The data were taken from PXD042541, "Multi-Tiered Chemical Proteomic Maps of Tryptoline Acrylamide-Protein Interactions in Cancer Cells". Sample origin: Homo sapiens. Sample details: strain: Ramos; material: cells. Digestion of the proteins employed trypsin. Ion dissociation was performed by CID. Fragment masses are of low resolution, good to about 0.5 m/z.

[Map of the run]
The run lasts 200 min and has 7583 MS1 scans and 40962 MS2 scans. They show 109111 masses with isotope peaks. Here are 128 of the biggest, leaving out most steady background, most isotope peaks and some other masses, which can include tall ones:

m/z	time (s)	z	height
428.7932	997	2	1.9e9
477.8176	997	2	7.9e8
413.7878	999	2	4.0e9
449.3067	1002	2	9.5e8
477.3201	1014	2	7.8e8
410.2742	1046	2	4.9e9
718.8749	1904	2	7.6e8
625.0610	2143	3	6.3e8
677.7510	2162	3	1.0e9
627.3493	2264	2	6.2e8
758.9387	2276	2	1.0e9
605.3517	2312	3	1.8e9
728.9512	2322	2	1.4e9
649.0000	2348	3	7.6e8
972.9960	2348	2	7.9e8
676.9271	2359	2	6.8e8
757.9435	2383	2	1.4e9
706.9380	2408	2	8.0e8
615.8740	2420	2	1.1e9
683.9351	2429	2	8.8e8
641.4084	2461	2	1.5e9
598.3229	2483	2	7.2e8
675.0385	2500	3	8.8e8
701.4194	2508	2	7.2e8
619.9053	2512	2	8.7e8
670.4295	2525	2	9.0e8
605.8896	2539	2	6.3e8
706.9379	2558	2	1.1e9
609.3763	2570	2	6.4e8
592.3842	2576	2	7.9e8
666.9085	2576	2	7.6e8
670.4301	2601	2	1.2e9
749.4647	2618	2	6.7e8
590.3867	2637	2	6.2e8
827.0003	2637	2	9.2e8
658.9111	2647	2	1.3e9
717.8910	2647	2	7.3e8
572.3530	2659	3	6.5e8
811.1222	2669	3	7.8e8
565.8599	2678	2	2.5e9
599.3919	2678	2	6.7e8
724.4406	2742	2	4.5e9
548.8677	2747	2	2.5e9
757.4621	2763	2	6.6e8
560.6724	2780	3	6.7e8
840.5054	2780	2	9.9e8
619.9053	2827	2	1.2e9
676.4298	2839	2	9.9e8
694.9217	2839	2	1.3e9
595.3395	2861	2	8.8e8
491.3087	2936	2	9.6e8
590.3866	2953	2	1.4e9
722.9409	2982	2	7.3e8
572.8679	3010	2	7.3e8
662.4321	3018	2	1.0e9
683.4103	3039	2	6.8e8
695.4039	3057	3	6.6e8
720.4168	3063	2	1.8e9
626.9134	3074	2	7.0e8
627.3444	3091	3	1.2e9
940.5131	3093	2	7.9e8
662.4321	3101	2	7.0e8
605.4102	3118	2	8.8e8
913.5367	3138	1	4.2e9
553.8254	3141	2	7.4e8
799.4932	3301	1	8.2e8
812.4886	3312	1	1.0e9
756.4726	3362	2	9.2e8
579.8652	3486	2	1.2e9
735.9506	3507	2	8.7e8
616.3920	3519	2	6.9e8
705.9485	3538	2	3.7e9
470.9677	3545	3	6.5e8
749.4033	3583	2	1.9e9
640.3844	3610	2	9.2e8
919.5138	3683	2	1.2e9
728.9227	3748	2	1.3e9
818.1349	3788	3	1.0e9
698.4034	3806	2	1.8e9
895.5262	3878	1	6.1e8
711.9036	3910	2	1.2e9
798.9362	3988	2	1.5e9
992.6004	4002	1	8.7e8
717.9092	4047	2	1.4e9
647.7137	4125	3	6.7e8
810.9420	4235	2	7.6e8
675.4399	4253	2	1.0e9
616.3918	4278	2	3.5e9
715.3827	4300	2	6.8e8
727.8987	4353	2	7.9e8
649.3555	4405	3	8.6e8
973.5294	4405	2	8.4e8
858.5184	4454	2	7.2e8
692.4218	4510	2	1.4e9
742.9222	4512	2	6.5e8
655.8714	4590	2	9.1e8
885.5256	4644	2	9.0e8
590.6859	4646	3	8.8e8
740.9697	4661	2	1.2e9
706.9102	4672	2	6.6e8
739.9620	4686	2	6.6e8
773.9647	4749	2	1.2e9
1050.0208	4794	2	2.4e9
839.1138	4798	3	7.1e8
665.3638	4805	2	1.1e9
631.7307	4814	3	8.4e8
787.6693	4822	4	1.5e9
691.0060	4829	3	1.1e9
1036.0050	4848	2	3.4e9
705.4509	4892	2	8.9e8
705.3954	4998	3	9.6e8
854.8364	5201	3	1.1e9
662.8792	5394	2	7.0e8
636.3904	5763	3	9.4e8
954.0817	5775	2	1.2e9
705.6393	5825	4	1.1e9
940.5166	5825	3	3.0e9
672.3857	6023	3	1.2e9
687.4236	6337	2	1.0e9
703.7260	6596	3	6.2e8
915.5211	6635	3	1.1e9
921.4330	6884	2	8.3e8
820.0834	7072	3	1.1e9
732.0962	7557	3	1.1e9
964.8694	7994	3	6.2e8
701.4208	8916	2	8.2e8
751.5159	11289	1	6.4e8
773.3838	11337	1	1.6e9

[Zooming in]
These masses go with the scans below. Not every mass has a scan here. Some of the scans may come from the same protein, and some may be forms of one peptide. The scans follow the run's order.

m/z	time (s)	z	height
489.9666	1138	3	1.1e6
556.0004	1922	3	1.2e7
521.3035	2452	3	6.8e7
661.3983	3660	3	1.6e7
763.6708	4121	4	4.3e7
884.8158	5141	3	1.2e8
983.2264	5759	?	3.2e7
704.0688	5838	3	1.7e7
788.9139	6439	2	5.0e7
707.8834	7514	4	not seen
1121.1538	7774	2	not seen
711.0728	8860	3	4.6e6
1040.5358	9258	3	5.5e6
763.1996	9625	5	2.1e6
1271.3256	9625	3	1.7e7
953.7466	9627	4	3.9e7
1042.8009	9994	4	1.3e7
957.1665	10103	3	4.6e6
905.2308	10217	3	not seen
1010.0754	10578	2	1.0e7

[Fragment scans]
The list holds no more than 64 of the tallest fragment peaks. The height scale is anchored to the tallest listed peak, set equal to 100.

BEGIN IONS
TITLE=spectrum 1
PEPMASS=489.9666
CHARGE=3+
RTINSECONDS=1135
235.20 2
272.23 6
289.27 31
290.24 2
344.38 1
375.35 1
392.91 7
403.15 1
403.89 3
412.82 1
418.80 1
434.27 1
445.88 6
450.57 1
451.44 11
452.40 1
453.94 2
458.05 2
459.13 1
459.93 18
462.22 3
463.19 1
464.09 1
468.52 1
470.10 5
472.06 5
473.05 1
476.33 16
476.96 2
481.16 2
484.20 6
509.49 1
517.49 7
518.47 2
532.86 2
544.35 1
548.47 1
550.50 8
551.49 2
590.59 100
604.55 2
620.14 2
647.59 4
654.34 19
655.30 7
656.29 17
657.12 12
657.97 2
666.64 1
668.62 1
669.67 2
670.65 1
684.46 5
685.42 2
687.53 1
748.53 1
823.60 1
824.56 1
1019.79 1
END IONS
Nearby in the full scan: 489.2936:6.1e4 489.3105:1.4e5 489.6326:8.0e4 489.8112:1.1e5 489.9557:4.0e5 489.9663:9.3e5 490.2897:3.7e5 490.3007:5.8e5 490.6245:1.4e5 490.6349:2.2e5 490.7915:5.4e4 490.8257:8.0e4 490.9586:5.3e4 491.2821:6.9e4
Peak assignments: 289.27 [y2], 476.33 [b3++], 590.59 [b5++], 647.59 [b6++], 484.20 [precursor-H2O+++]
Proposed sequence: [TMTpro]-VK[TMTpro]DLDNR
Probability: 98%
From: Dolichyl-diphosphooligosaccharide--protein glycosyltransferase subunit STT3A (STT3A, P46977)

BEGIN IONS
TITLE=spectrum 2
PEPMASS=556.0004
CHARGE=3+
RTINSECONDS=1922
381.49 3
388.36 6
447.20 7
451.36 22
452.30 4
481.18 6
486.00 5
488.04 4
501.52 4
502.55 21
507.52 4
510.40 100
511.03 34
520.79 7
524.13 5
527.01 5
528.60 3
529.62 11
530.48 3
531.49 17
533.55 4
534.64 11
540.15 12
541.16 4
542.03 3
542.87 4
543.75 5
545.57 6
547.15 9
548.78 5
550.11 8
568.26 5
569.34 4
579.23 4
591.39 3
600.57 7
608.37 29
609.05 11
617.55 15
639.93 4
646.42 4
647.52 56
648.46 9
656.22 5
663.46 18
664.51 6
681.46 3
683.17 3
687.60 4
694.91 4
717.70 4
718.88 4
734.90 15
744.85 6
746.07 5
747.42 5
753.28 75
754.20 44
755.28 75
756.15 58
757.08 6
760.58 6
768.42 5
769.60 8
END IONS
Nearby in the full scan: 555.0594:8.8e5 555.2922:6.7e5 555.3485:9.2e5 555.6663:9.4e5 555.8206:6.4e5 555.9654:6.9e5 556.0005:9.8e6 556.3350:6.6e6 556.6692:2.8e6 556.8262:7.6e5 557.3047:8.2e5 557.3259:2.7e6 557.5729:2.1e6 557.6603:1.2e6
Peak assignments: 451.36 [y1], 663.46 [y3], 510.40 [y6++], 647.52 [b3], 760.58 [b4], 502.55 [b6++], 608.37 [b8++], 550.11 [precursor-H2O+++], 452.30 [y1 M+1], 648.46 [b3 M+1], 664.51 [y3 M+1]
Proposed sequence: [TMTpro]-NLDISRPDK[TMTpro]
Probability: 40%
Also possible: something else (60%)
From: Dolichyl-diphosphooligosaccharide--protein glycosyltransferase subunit STT3A (STT3A, P46977), if the peptide is right

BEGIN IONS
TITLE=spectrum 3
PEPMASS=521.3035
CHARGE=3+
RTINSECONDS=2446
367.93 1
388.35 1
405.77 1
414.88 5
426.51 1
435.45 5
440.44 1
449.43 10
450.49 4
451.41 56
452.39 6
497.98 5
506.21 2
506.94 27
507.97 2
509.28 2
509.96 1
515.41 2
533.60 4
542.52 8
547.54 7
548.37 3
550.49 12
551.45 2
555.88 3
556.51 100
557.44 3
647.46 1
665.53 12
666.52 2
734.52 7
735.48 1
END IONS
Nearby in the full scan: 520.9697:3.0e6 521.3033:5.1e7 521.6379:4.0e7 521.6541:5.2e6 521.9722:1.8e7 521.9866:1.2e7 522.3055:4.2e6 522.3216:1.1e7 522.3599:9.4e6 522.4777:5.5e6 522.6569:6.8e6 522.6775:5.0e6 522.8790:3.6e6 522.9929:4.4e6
Peak assignments: 451.41 [y1], 550.49 [y2], 665.53 [y3], 414.88 [y4++], 734.52 [b3], 449.43 [b4++], 506.94 [b5++], 556.51 [b6++], 452.39 [y1 M+1], 551.45 [y2 M+1], 666.52 [y3 M+1], 735.48 [b3 M+1]
Proposed sequence: K[TMTpro]DWYDVK[TMTpro]
Probability: 70%
Also possible: [TMTpro]-KDWYDVK[TMTpro] (15%); something else (15%)
From: Small ribosomal subunit protein eS1 (RPS3A, P61247)

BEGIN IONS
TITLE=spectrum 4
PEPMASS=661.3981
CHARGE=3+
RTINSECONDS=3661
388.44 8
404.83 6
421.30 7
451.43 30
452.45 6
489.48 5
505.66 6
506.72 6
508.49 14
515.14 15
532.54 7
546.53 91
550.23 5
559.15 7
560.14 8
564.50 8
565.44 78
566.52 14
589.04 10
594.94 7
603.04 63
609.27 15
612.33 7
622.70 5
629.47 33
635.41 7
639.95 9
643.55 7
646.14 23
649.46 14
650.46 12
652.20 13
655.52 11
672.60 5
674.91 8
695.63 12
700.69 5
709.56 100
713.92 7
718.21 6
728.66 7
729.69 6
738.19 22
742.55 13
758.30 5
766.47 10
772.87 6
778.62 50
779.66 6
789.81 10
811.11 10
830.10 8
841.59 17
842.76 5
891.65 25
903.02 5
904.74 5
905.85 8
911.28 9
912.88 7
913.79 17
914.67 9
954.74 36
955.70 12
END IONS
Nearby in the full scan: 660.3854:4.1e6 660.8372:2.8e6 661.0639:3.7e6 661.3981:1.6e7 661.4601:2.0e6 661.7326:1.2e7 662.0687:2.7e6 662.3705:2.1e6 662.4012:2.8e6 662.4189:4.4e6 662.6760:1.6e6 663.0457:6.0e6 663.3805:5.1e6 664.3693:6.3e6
Peak assignments: 451.43 [y1], 508.49 [y2], 565.44 [y3], 778.62 [y5], 891.65 [y6], 515.14 [y7++], 811.11 [y13++], 742.55 [b5], 841.59 [b6], 954.74 [b7], 546.53 [b8++], 603.04 [b9++], 709.56 [b11++], 738.19 [b12++], 766.47 [b13++], 655.52 [precursor-H2O+++], 452.45 [y1 M+1], 566.52 [y3 M+1], 779.66 [y5 M+1], 842.76 [b6 M+1], 955.70 [b7 M+1]
Proposed sequence: [TMTpro]-GPPGEVIHLNVGGK[TMTpro]
Probability: 99%
From: SH3KBP1-binding protein 1 (SHKBP1, Q8TBC3)

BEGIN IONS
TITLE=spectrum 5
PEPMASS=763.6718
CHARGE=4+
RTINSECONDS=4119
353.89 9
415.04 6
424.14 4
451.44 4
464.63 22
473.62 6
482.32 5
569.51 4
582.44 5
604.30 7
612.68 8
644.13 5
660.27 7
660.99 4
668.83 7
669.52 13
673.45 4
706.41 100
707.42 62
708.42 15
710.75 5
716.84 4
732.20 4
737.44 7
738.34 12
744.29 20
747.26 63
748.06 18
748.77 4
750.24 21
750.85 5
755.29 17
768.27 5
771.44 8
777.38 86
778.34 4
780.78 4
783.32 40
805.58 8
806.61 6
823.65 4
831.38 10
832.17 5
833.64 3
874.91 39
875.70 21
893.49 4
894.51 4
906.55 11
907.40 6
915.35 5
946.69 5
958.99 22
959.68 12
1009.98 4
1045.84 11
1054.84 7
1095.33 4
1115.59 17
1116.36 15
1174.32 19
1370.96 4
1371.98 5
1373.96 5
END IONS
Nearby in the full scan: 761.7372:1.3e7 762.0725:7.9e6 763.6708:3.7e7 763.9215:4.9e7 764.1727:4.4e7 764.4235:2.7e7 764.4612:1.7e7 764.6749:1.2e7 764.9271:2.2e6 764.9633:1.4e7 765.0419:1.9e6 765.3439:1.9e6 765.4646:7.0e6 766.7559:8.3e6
Peak assignments: 706.41 [y6], 353.89 [y6++], 805.58 [y7], 906.55 [y8], 612.68 [b8++], 747.26 [b10++], 831.38 [b12++], 874.91 [b13++], 958.99 [b15++], 1115.59 [b18-NH3++ or b18-H2O++], 907.40 [y8 M+1]
Proposed sequence: [TMTpro]-KVNVTVDYIRPASPATETVPAFSER
Probability: 60%
Also possible: K[TMTpro]VNVTVDYIRPASPATETVPAFSER (10%); something else (30%)
From: Staphylococcal nuclease domain-containing protein 1 (SND1, Q7KZF4), if the peptide is right

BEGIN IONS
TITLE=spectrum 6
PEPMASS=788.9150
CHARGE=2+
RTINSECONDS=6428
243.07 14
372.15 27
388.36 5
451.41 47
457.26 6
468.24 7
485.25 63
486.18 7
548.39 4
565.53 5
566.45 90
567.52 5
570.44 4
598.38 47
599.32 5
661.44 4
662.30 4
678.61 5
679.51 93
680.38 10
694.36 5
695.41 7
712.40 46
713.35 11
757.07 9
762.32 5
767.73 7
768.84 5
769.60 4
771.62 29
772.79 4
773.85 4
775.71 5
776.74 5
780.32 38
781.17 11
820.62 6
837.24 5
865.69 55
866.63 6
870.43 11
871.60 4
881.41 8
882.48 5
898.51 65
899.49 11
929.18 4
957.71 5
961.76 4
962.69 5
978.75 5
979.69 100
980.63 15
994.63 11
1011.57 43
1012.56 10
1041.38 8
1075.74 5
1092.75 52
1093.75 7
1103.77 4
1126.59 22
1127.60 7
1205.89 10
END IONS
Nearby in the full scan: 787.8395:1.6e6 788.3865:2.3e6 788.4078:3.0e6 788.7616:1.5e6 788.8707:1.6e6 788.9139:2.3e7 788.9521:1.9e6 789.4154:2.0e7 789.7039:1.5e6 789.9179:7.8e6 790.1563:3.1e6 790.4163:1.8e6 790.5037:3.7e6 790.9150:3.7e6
Peak assignments: 679.51 [y6], 865.69 [y8], 978.75 [y9], 468.24 [b1], 712.40 [b3], 898.51 [b5], 661.44 [y6-H2O], 694.36 [b3-H2O], 979.69 [b6-H2O], 780.32 [precursor-H2O++], 680.38 [y6 M+1], 713.35 [b3 M+1], 866.63 [y8 M+1], 899.49 [b5 M+1], 980.63 [b6-H2O M+1]
Proposed sequence: [TMTpro]-YMIGEVQYGGR
Probability: 50%
Also possible: something else (50%)
From: Dynein axonemal heavy chain 8 (DNAH8, Q96JB1), if the peptide is right

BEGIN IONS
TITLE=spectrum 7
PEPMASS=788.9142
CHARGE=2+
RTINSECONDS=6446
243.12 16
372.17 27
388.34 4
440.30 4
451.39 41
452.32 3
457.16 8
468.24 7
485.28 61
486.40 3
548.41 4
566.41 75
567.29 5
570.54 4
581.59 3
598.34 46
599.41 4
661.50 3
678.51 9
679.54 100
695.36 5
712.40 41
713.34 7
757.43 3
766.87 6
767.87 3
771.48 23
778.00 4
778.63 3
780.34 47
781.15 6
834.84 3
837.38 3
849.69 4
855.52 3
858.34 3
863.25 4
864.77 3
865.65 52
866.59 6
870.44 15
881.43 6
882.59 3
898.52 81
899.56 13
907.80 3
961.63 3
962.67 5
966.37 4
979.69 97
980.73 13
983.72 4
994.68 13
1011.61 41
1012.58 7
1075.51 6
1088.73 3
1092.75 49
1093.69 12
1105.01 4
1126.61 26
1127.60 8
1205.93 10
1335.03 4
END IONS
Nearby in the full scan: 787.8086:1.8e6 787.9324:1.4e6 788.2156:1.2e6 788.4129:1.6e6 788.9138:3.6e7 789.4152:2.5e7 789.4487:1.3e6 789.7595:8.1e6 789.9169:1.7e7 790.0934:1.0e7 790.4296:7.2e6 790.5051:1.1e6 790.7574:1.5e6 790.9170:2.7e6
Peak assignments: 679.54 [y6], 865.65 [y8], 468.24 [b1], 712.40 [b3], 898.52 [b5], 661.50 [y6-H2O], 961.63 [y9-NH3], 581.59 [b2-H2O], 979.69 [b6-H2O], 440.30 [a1], 870.44 [a5], 780.34 [precursor-H2O++], 713.34 [b3 M+1], 866.59 [y8 M+1], 899.56 [b5 M+1], 980.73 [b6-H2O M+1]
Proposed sequence: [TMTpro]-YMIGEVQYGGR
Probability: 45%
Also possible: something else (55%)
From: Dynein axonemal heavy chain 8 (DNAH8, Q96JB1), if the peptide is right

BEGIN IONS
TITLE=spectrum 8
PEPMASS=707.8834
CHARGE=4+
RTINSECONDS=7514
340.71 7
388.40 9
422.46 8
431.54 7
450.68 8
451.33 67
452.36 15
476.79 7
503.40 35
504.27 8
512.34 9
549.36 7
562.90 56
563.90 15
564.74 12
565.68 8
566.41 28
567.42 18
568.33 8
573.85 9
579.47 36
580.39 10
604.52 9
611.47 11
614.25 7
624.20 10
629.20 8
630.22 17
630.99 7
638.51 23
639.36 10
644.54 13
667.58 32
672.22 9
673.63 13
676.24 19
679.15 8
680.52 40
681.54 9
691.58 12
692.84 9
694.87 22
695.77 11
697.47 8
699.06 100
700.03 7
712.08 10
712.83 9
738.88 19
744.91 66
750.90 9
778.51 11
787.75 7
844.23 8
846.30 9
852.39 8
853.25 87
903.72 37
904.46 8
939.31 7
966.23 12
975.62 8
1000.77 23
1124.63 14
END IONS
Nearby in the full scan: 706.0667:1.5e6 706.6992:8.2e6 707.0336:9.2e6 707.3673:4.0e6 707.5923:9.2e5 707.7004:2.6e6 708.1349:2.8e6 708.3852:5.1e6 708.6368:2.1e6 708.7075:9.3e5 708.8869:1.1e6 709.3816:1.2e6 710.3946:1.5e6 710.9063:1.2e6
Peak assignments: 451.33 [y1], 579.47 [y2], 680.52 [y3], 340.71 [y3++], 853.25 [y12++], 903.72 [y13++], 939.31 [y14++], 604.52 [b2], 691.58 [b3], 476.79 [b5++], 1124.63 [b7], 562.90 [b7++], 844.23 [y12-H2O++], 966.23 [b14-H2O++], 452.36 [y1 M+1], 580.39 [y2 M+1], 681.54 [y3 M+1]
Proposed sequence: [TMTpro]-WLSC[Carbamidomethyl]TATPQIEEEVSLTQK[TMTpro]
Probability: 90%
From: Nuclear pore complex protein Nup98-Nup96 (NUP98, P52948)

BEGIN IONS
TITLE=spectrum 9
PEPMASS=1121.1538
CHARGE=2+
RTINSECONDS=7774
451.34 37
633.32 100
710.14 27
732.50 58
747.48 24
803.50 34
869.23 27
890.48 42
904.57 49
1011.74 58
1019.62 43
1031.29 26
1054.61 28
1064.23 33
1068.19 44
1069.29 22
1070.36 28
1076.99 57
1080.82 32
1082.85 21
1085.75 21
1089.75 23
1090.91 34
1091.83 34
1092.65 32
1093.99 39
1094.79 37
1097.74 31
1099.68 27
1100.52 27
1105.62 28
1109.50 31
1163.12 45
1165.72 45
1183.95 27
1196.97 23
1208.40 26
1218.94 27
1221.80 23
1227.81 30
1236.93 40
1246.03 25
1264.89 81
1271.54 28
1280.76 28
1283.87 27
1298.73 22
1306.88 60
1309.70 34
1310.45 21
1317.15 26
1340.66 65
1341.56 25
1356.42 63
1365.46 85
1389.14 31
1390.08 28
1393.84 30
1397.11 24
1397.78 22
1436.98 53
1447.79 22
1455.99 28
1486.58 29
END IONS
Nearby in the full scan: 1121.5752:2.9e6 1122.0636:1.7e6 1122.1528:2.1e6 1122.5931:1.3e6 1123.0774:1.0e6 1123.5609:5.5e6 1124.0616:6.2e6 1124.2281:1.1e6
Peak assignments: 451.34 [y1], 1165.72 [y7], 1309.70 [y9], 869.23 [y13++], 732.50 [b4], 1019.62 [b7], 1447.79 [b11], 904.57 [a6]
Proposed sequence: [TMTpro]-SILNSLSGEELETLK[TMTpro]
Probability: 65%
Also possible: [TMTpro]-QLAVELQSRTTMQK[TMTpro] (5%); something else (30%)
From: Protein FAM114A2 (FAM114A2, Q9NRY5), if the peptide is right

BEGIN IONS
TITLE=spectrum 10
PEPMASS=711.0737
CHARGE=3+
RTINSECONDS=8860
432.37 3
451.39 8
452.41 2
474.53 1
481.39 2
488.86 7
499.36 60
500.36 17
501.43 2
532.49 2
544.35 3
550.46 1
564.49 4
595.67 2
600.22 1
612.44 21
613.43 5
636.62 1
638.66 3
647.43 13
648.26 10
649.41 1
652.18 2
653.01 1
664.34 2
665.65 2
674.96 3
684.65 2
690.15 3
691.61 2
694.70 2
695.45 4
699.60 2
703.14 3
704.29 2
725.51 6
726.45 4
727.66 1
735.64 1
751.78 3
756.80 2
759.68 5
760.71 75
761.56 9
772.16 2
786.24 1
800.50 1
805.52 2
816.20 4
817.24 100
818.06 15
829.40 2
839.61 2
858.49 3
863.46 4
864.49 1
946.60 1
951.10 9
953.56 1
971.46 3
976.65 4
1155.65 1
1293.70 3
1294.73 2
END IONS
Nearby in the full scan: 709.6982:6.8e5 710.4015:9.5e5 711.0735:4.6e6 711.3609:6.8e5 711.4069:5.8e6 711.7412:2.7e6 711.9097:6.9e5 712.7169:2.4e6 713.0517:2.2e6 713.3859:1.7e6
Peak assignments: 499.36 [y5], 612.44 [y6], 725.51 [y7], 1155.65 [y11], 863.46 [b5], 976.65 [b6], 1293.70 [b9], 647.43 [b9++], 760.71 [b11++], 817.24 [b12++], 500.36 [y5 M+1], 613.43 [y6 M+1], 864.49 [b5 M+1], 1294.73 [b9 M+1]
Proposed sequence: [TMTpro]-ETLSQISDDLLIPGLGR
Probability: 99%
From: DENN domain-containing protein 1B (DENND1B, Q6P3S1)

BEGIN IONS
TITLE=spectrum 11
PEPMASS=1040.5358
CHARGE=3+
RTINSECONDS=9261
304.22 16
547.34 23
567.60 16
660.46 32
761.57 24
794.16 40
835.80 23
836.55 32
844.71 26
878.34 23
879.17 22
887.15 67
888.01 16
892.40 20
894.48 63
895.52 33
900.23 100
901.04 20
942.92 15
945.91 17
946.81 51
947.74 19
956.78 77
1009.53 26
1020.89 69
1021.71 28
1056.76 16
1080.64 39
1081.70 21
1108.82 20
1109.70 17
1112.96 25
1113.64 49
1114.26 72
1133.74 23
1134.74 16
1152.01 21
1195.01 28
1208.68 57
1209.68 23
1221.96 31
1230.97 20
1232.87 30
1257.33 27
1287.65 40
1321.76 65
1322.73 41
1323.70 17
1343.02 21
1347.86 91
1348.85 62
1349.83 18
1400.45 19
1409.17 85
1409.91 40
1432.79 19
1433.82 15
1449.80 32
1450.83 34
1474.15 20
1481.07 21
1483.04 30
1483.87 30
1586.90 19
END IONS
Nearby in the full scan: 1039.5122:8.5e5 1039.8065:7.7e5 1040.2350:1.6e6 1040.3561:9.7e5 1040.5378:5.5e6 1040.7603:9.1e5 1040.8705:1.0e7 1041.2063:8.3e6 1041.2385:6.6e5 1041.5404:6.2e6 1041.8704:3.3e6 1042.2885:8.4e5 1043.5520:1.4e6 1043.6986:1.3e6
Peak assignments: 304.22 [y2], 547.34 [y4], 660.46 [y5], 894.48 [y7], 1009.53 [y8], 1080.64 [y9], 1208.68 [y10], 1321.76 [y11], 1449.80 [y12], 1586.90 [y13], 794.16 [y13++], 887.15 [y14++], 761.57 [b4], 1133.74 [b7], 567.60 [b7++], 1232.87 [b8], 1347.86 [b9], 900.23 [b12++], 956.78 [b13++], 1020.89 [b14++], 1113.64 [b16++], 1409.17 [b21++], 1432.79 [y12-NH3], 1230.97 [b18++ or y20++], 895.52 [y7 M+1], 1081.70 [y9 M+1], 1134.74 [b7 M+1], 1209.68 [y10 M+1], 1322.73 [y11 M+1], 1348.85 [b9 M+1], 1433.82 [y12-NH3 M+1], 1450.83 [y12 M+1]
Proposed sequence: [TMTpro]-ELLTMQLVDWHQLQADSFIQDER
Probability: 99%
From: Nuclear pore complex protein Nup98-Nup96 (NUP98, P52948)

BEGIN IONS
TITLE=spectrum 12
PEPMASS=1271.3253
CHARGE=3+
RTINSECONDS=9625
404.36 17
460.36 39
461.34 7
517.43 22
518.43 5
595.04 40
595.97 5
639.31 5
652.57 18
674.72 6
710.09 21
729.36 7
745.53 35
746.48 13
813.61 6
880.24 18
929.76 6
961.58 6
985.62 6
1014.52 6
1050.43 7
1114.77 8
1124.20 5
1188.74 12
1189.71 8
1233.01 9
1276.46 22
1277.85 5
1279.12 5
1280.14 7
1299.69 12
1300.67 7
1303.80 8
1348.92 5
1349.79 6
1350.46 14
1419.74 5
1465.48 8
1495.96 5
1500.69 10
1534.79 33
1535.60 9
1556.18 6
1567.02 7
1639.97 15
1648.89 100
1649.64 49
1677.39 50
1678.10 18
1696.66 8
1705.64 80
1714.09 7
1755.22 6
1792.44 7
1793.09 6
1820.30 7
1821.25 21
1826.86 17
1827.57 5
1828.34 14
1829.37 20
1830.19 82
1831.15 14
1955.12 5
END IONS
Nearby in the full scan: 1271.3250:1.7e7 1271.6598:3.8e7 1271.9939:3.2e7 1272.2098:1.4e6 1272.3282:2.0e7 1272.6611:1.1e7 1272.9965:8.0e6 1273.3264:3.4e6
Peak assignments: 460.36 [y4], 745.53 [y7], 961.58 [y9], 1188.74 [y11], 595.04 [y11++], 1303.80 [y12], 652.57 [y12++], 710.09 [y13++], 880.24 [y16++], 929.76 [y17++], 1050.43 [y19++], 1233.01 [y22++], 1349.79 [y24++], 1500.69 [y27++], 404.36 [b1], 517.43 [b2], 813.61 [b5], 985.62 [b7], 1277.85 [b9], 1348.92 [b10], 1495.96 [b11], 1567.02 [b12], 1714.09 [b13], 1955.12 [b15], 1114.77 [b8 or y20-H2O++], 461.34 [y4 M+1], 518.43 [b2 M+1], 746.48 [y7 M+1], 1189.71 [y11 M+1]
Proposed sequence: [TMTpro]-VLPAQATEYAFAFIQVPQDDDARTDAVDSVVR
Probability: 99%
From: Staphylococcal nuclease domain-containing protein 1 (SND1, Q7KZF4)

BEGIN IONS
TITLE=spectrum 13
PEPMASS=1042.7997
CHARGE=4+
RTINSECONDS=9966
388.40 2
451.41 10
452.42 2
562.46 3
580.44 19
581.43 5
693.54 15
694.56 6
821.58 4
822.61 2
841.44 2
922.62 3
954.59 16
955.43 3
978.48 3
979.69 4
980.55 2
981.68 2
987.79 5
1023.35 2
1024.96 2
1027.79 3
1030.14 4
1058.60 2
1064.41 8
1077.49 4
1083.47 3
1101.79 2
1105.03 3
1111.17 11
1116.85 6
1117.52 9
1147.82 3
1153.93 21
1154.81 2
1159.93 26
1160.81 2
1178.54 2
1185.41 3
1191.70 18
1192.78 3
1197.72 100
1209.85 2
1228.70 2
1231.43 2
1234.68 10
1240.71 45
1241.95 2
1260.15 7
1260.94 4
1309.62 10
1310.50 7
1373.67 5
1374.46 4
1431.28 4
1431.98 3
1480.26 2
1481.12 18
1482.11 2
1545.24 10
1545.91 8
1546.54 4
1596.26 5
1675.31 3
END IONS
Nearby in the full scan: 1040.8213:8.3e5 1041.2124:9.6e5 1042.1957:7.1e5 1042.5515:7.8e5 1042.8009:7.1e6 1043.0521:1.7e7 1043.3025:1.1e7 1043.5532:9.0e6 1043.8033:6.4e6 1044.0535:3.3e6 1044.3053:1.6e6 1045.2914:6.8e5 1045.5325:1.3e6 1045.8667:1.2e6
Peak assignments: 451.41 [y1], 580.44 [y2], 693.54 [y3], 821.58 [y4], 922.62 [y5], 1209.85 [y8], 841.44 [b5], 1309.62 [b20++], 954.59 [b22+++], 1545.24 [b24++], 562.46 [y2-H2O], 1191.70 [y8-H2O], 452.42 [y1 M+1], 581.43 [y2 M+1], 694.56 [y3 M+1], 822.61 [y4 M+1]
Proposed sequence: SASYK[TMTpro]PVFVTEITDDLHFYVQDVETGTQLEK[TMTpro]
Probability: 99%
From: Staphylococcal nuclease domain-containing protein 1 (SND1, Q7KZF4)

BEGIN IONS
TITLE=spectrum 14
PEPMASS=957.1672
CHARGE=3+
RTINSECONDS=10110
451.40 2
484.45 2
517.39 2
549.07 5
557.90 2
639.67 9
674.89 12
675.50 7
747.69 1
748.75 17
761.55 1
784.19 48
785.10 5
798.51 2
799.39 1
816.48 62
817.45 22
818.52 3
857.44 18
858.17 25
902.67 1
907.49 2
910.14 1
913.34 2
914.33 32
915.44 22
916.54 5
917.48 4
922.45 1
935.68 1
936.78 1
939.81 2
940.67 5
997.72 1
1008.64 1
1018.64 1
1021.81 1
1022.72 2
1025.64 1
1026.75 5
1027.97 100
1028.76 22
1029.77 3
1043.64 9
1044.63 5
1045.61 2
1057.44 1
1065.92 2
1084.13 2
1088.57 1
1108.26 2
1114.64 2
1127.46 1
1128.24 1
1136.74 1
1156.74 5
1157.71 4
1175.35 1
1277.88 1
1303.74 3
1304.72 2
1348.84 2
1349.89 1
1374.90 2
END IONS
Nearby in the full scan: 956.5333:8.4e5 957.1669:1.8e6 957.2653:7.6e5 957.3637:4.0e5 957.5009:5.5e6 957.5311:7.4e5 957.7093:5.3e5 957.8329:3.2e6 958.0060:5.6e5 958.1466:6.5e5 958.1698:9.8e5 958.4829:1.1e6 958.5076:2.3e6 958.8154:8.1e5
Peak assignments: 816.48 [y7], 1043.64 [y9], 1156.74 [y10], 1303.74 [y11], 639.67 [b9++], 674.89 [b10++], 748.75 [b11++], 784.19 [b12++], 857.44 [b13++], 914.33 [b14++], 1027.97 [b16++], 817.45 [y7 M+1], 1044.63 [y9 M+1], 1157.71 [y10 M+1], 1304.72 [y11 M+1]
Proposed sequence: [TMTpro]-VLPAQATEYAFAFIQVPQDDDAR
Probability: 99%
From: Staphylococcal nuclease domain-containing protein 1 (SND1, Q7KZF4)

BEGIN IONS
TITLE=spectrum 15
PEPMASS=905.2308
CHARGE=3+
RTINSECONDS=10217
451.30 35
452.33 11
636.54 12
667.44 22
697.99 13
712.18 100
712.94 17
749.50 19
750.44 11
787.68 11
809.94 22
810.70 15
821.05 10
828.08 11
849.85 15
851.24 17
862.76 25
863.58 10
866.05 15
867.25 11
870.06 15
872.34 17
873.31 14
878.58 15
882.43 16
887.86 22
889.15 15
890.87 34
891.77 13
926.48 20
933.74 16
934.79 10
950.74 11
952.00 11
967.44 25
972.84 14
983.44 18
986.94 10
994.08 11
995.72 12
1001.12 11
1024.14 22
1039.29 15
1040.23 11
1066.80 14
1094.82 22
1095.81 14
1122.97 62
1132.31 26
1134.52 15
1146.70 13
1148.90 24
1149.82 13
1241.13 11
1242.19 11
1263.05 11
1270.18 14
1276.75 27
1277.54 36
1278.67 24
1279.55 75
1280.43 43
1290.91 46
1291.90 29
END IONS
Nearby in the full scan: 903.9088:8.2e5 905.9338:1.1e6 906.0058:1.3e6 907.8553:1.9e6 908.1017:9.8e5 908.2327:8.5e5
Peak assignments: 451.30 [y1], 667.44 [y3], 1094.82 [y6], 1290.91 [y8], 890.87 [y10++], 926.48 [y11++], 1039.29 [y13++], 636.54 [b3], 749.50 [b4], 862.76 [b5], 933.74 [b6], 712.18 [b8++], 967.44 [b12++], 1122.97 [b15-H2O++], 452.33 [y1 M+1], 750.44 [b4 M+1], 863.58 [b5 M+1], 934.79 [b6 M+1], 1095.81 [y6 M+1], 1291.90 [y8 M+1]
Proposed sequence: [TMTpro]-IFALLAGK[TMTpro]PVWQLSEK[TMTpro] selected as M+1
Probability: 80%
Also possible: [TMTpro]-IFALLAGK[TMTpro]PVWQ[Deamidated]LSEK[TMTpro] (20%)
From: Nuclear pore complex protein Nup98-Nup96 (NUP98, P52948)

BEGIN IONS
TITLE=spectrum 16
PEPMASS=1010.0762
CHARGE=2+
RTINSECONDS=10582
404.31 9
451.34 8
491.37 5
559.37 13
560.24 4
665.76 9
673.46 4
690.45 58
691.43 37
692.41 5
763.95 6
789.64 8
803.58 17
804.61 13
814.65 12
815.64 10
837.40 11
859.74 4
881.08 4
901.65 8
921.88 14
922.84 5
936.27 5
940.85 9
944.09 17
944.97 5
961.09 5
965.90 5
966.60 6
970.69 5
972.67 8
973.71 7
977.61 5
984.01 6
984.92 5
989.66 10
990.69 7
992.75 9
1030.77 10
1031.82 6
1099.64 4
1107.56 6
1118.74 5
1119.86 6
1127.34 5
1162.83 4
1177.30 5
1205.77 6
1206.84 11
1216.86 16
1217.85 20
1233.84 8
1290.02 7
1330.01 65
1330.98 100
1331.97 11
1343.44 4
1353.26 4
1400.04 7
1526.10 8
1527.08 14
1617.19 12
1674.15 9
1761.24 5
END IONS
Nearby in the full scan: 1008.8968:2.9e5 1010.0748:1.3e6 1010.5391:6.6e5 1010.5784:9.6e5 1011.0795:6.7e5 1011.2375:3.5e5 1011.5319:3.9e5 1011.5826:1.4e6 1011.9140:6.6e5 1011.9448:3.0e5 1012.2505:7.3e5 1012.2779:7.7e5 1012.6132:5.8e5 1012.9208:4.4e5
Peak assignments: 690.45 [y6], 803.58 [y7], 989.66 [y9], 1118.74 [y10], 1205.77 [y11], 404.31 [b1], 491.37 [b2], 814.65 [b5], 901.65 [b6], 1030.77 [b7], 1216.86 [b9], 1330.01 [b10], 1526.10 [b12], 673.46 [y6-NH3], 972.67 [y9-NH3], 990.69 [y9 M+1], 1031.82 [b7 M+1]
Proposed sequence: [TMTpro]-VSPLLSEGELPVFSQL
Probability: 99%
From: Isoform 2 of Zinc finger protein 414 (ZNF414, Q96IQ9-2)

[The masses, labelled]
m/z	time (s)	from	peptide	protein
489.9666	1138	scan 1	[TMTpro]-VK[TMTpro]DLDNR	STT3A
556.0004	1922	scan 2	[TMTpro]-NLDISRPDK[TMTpro] (only a guess)	STT3A, if the peptide is right
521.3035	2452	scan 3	K[TMTpro]DWYDVK[TMTpro] (site uncertain)	RPS3A
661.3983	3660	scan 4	[TMTpro]-GPPGEVIHLNVGGK[TMTpro]	SHKBP1
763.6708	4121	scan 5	[TMTpro]-KVNVTVDYIRPASPATETVPAFSER (uncertain)	SND1, if the peptide is right
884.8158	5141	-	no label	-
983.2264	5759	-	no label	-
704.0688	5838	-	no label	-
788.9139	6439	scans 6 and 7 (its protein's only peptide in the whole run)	[TMTpro]-YMIGEVQYGGR (only a guess)	DNAH8, if the peptide is right (rests on one peptide)
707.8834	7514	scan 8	[TMTpro]-WLSC[Carbamidomethyl]TATPQIEEEVSLTQK[TMTpro]	NUP98
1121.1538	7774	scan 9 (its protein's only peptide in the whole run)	[TMTpro]-SILNSLSGEELETLK[TMTpro] (uncertain)	FAM114A2, if the peptide is right (rests on one peptide)
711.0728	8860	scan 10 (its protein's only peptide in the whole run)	[TMTpro]-ETLSQISDDLLIPGLGR	DENND1B (rests on one peptide)
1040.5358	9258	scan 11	[TMTpro]-ELLTMQLVDWHQLQADSFIQDER	NUP98
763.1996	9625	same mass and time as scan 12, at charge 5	[TMTpro]-VLPAQATEYAFAFIQVPQDDDARTDAVDSVVR	SND1
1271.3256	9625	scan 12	[TMTpro]-VLPAQATEYAFAFIQVPQDDDARTDAVDSVVR	SND1
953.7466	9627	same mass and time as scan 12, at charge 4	[TMTpro]-VLPAQATEYAFAFIQVPQDDDARTDAVDSVVR	SND1
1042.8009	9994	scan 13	SASYK[TMTpro]PVFVTEITDDLHFYVQDVETGTQLEK[TMTpro]	SND1
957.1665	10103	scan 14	[TMTpro]-VLPAQATEYAFAFIQVPQDDDAR	SND1
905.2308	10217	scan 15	[TMTpro]-IFALLAGK[TMTpro]PVWQLSEK[TMTpro] selected as M+1 (uncertain)	NUP98
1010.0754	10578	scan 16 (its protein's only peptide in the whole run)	[TMTpro]-VSPLLSEGELPVFSQL	ZNF414 (rests on one peptide)

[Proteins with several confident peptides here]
- Scans 8, 11 and 15: 3 peptides of Nuclear pore complex protein Nup98-Nup96 (NUP98, P52948). These scans cover residues 1309-1327, 1373-1395 and 1398-1413 of its 1817 residues.
- Scans 12, 13 and 14: 3 peptides of Staphylococcal nuclease domain-containing protein 1 (SND1, Q7KZF4). These scans cover residues 679-709 and 788-819 of its 910 residues. Scan 5 may belong here too.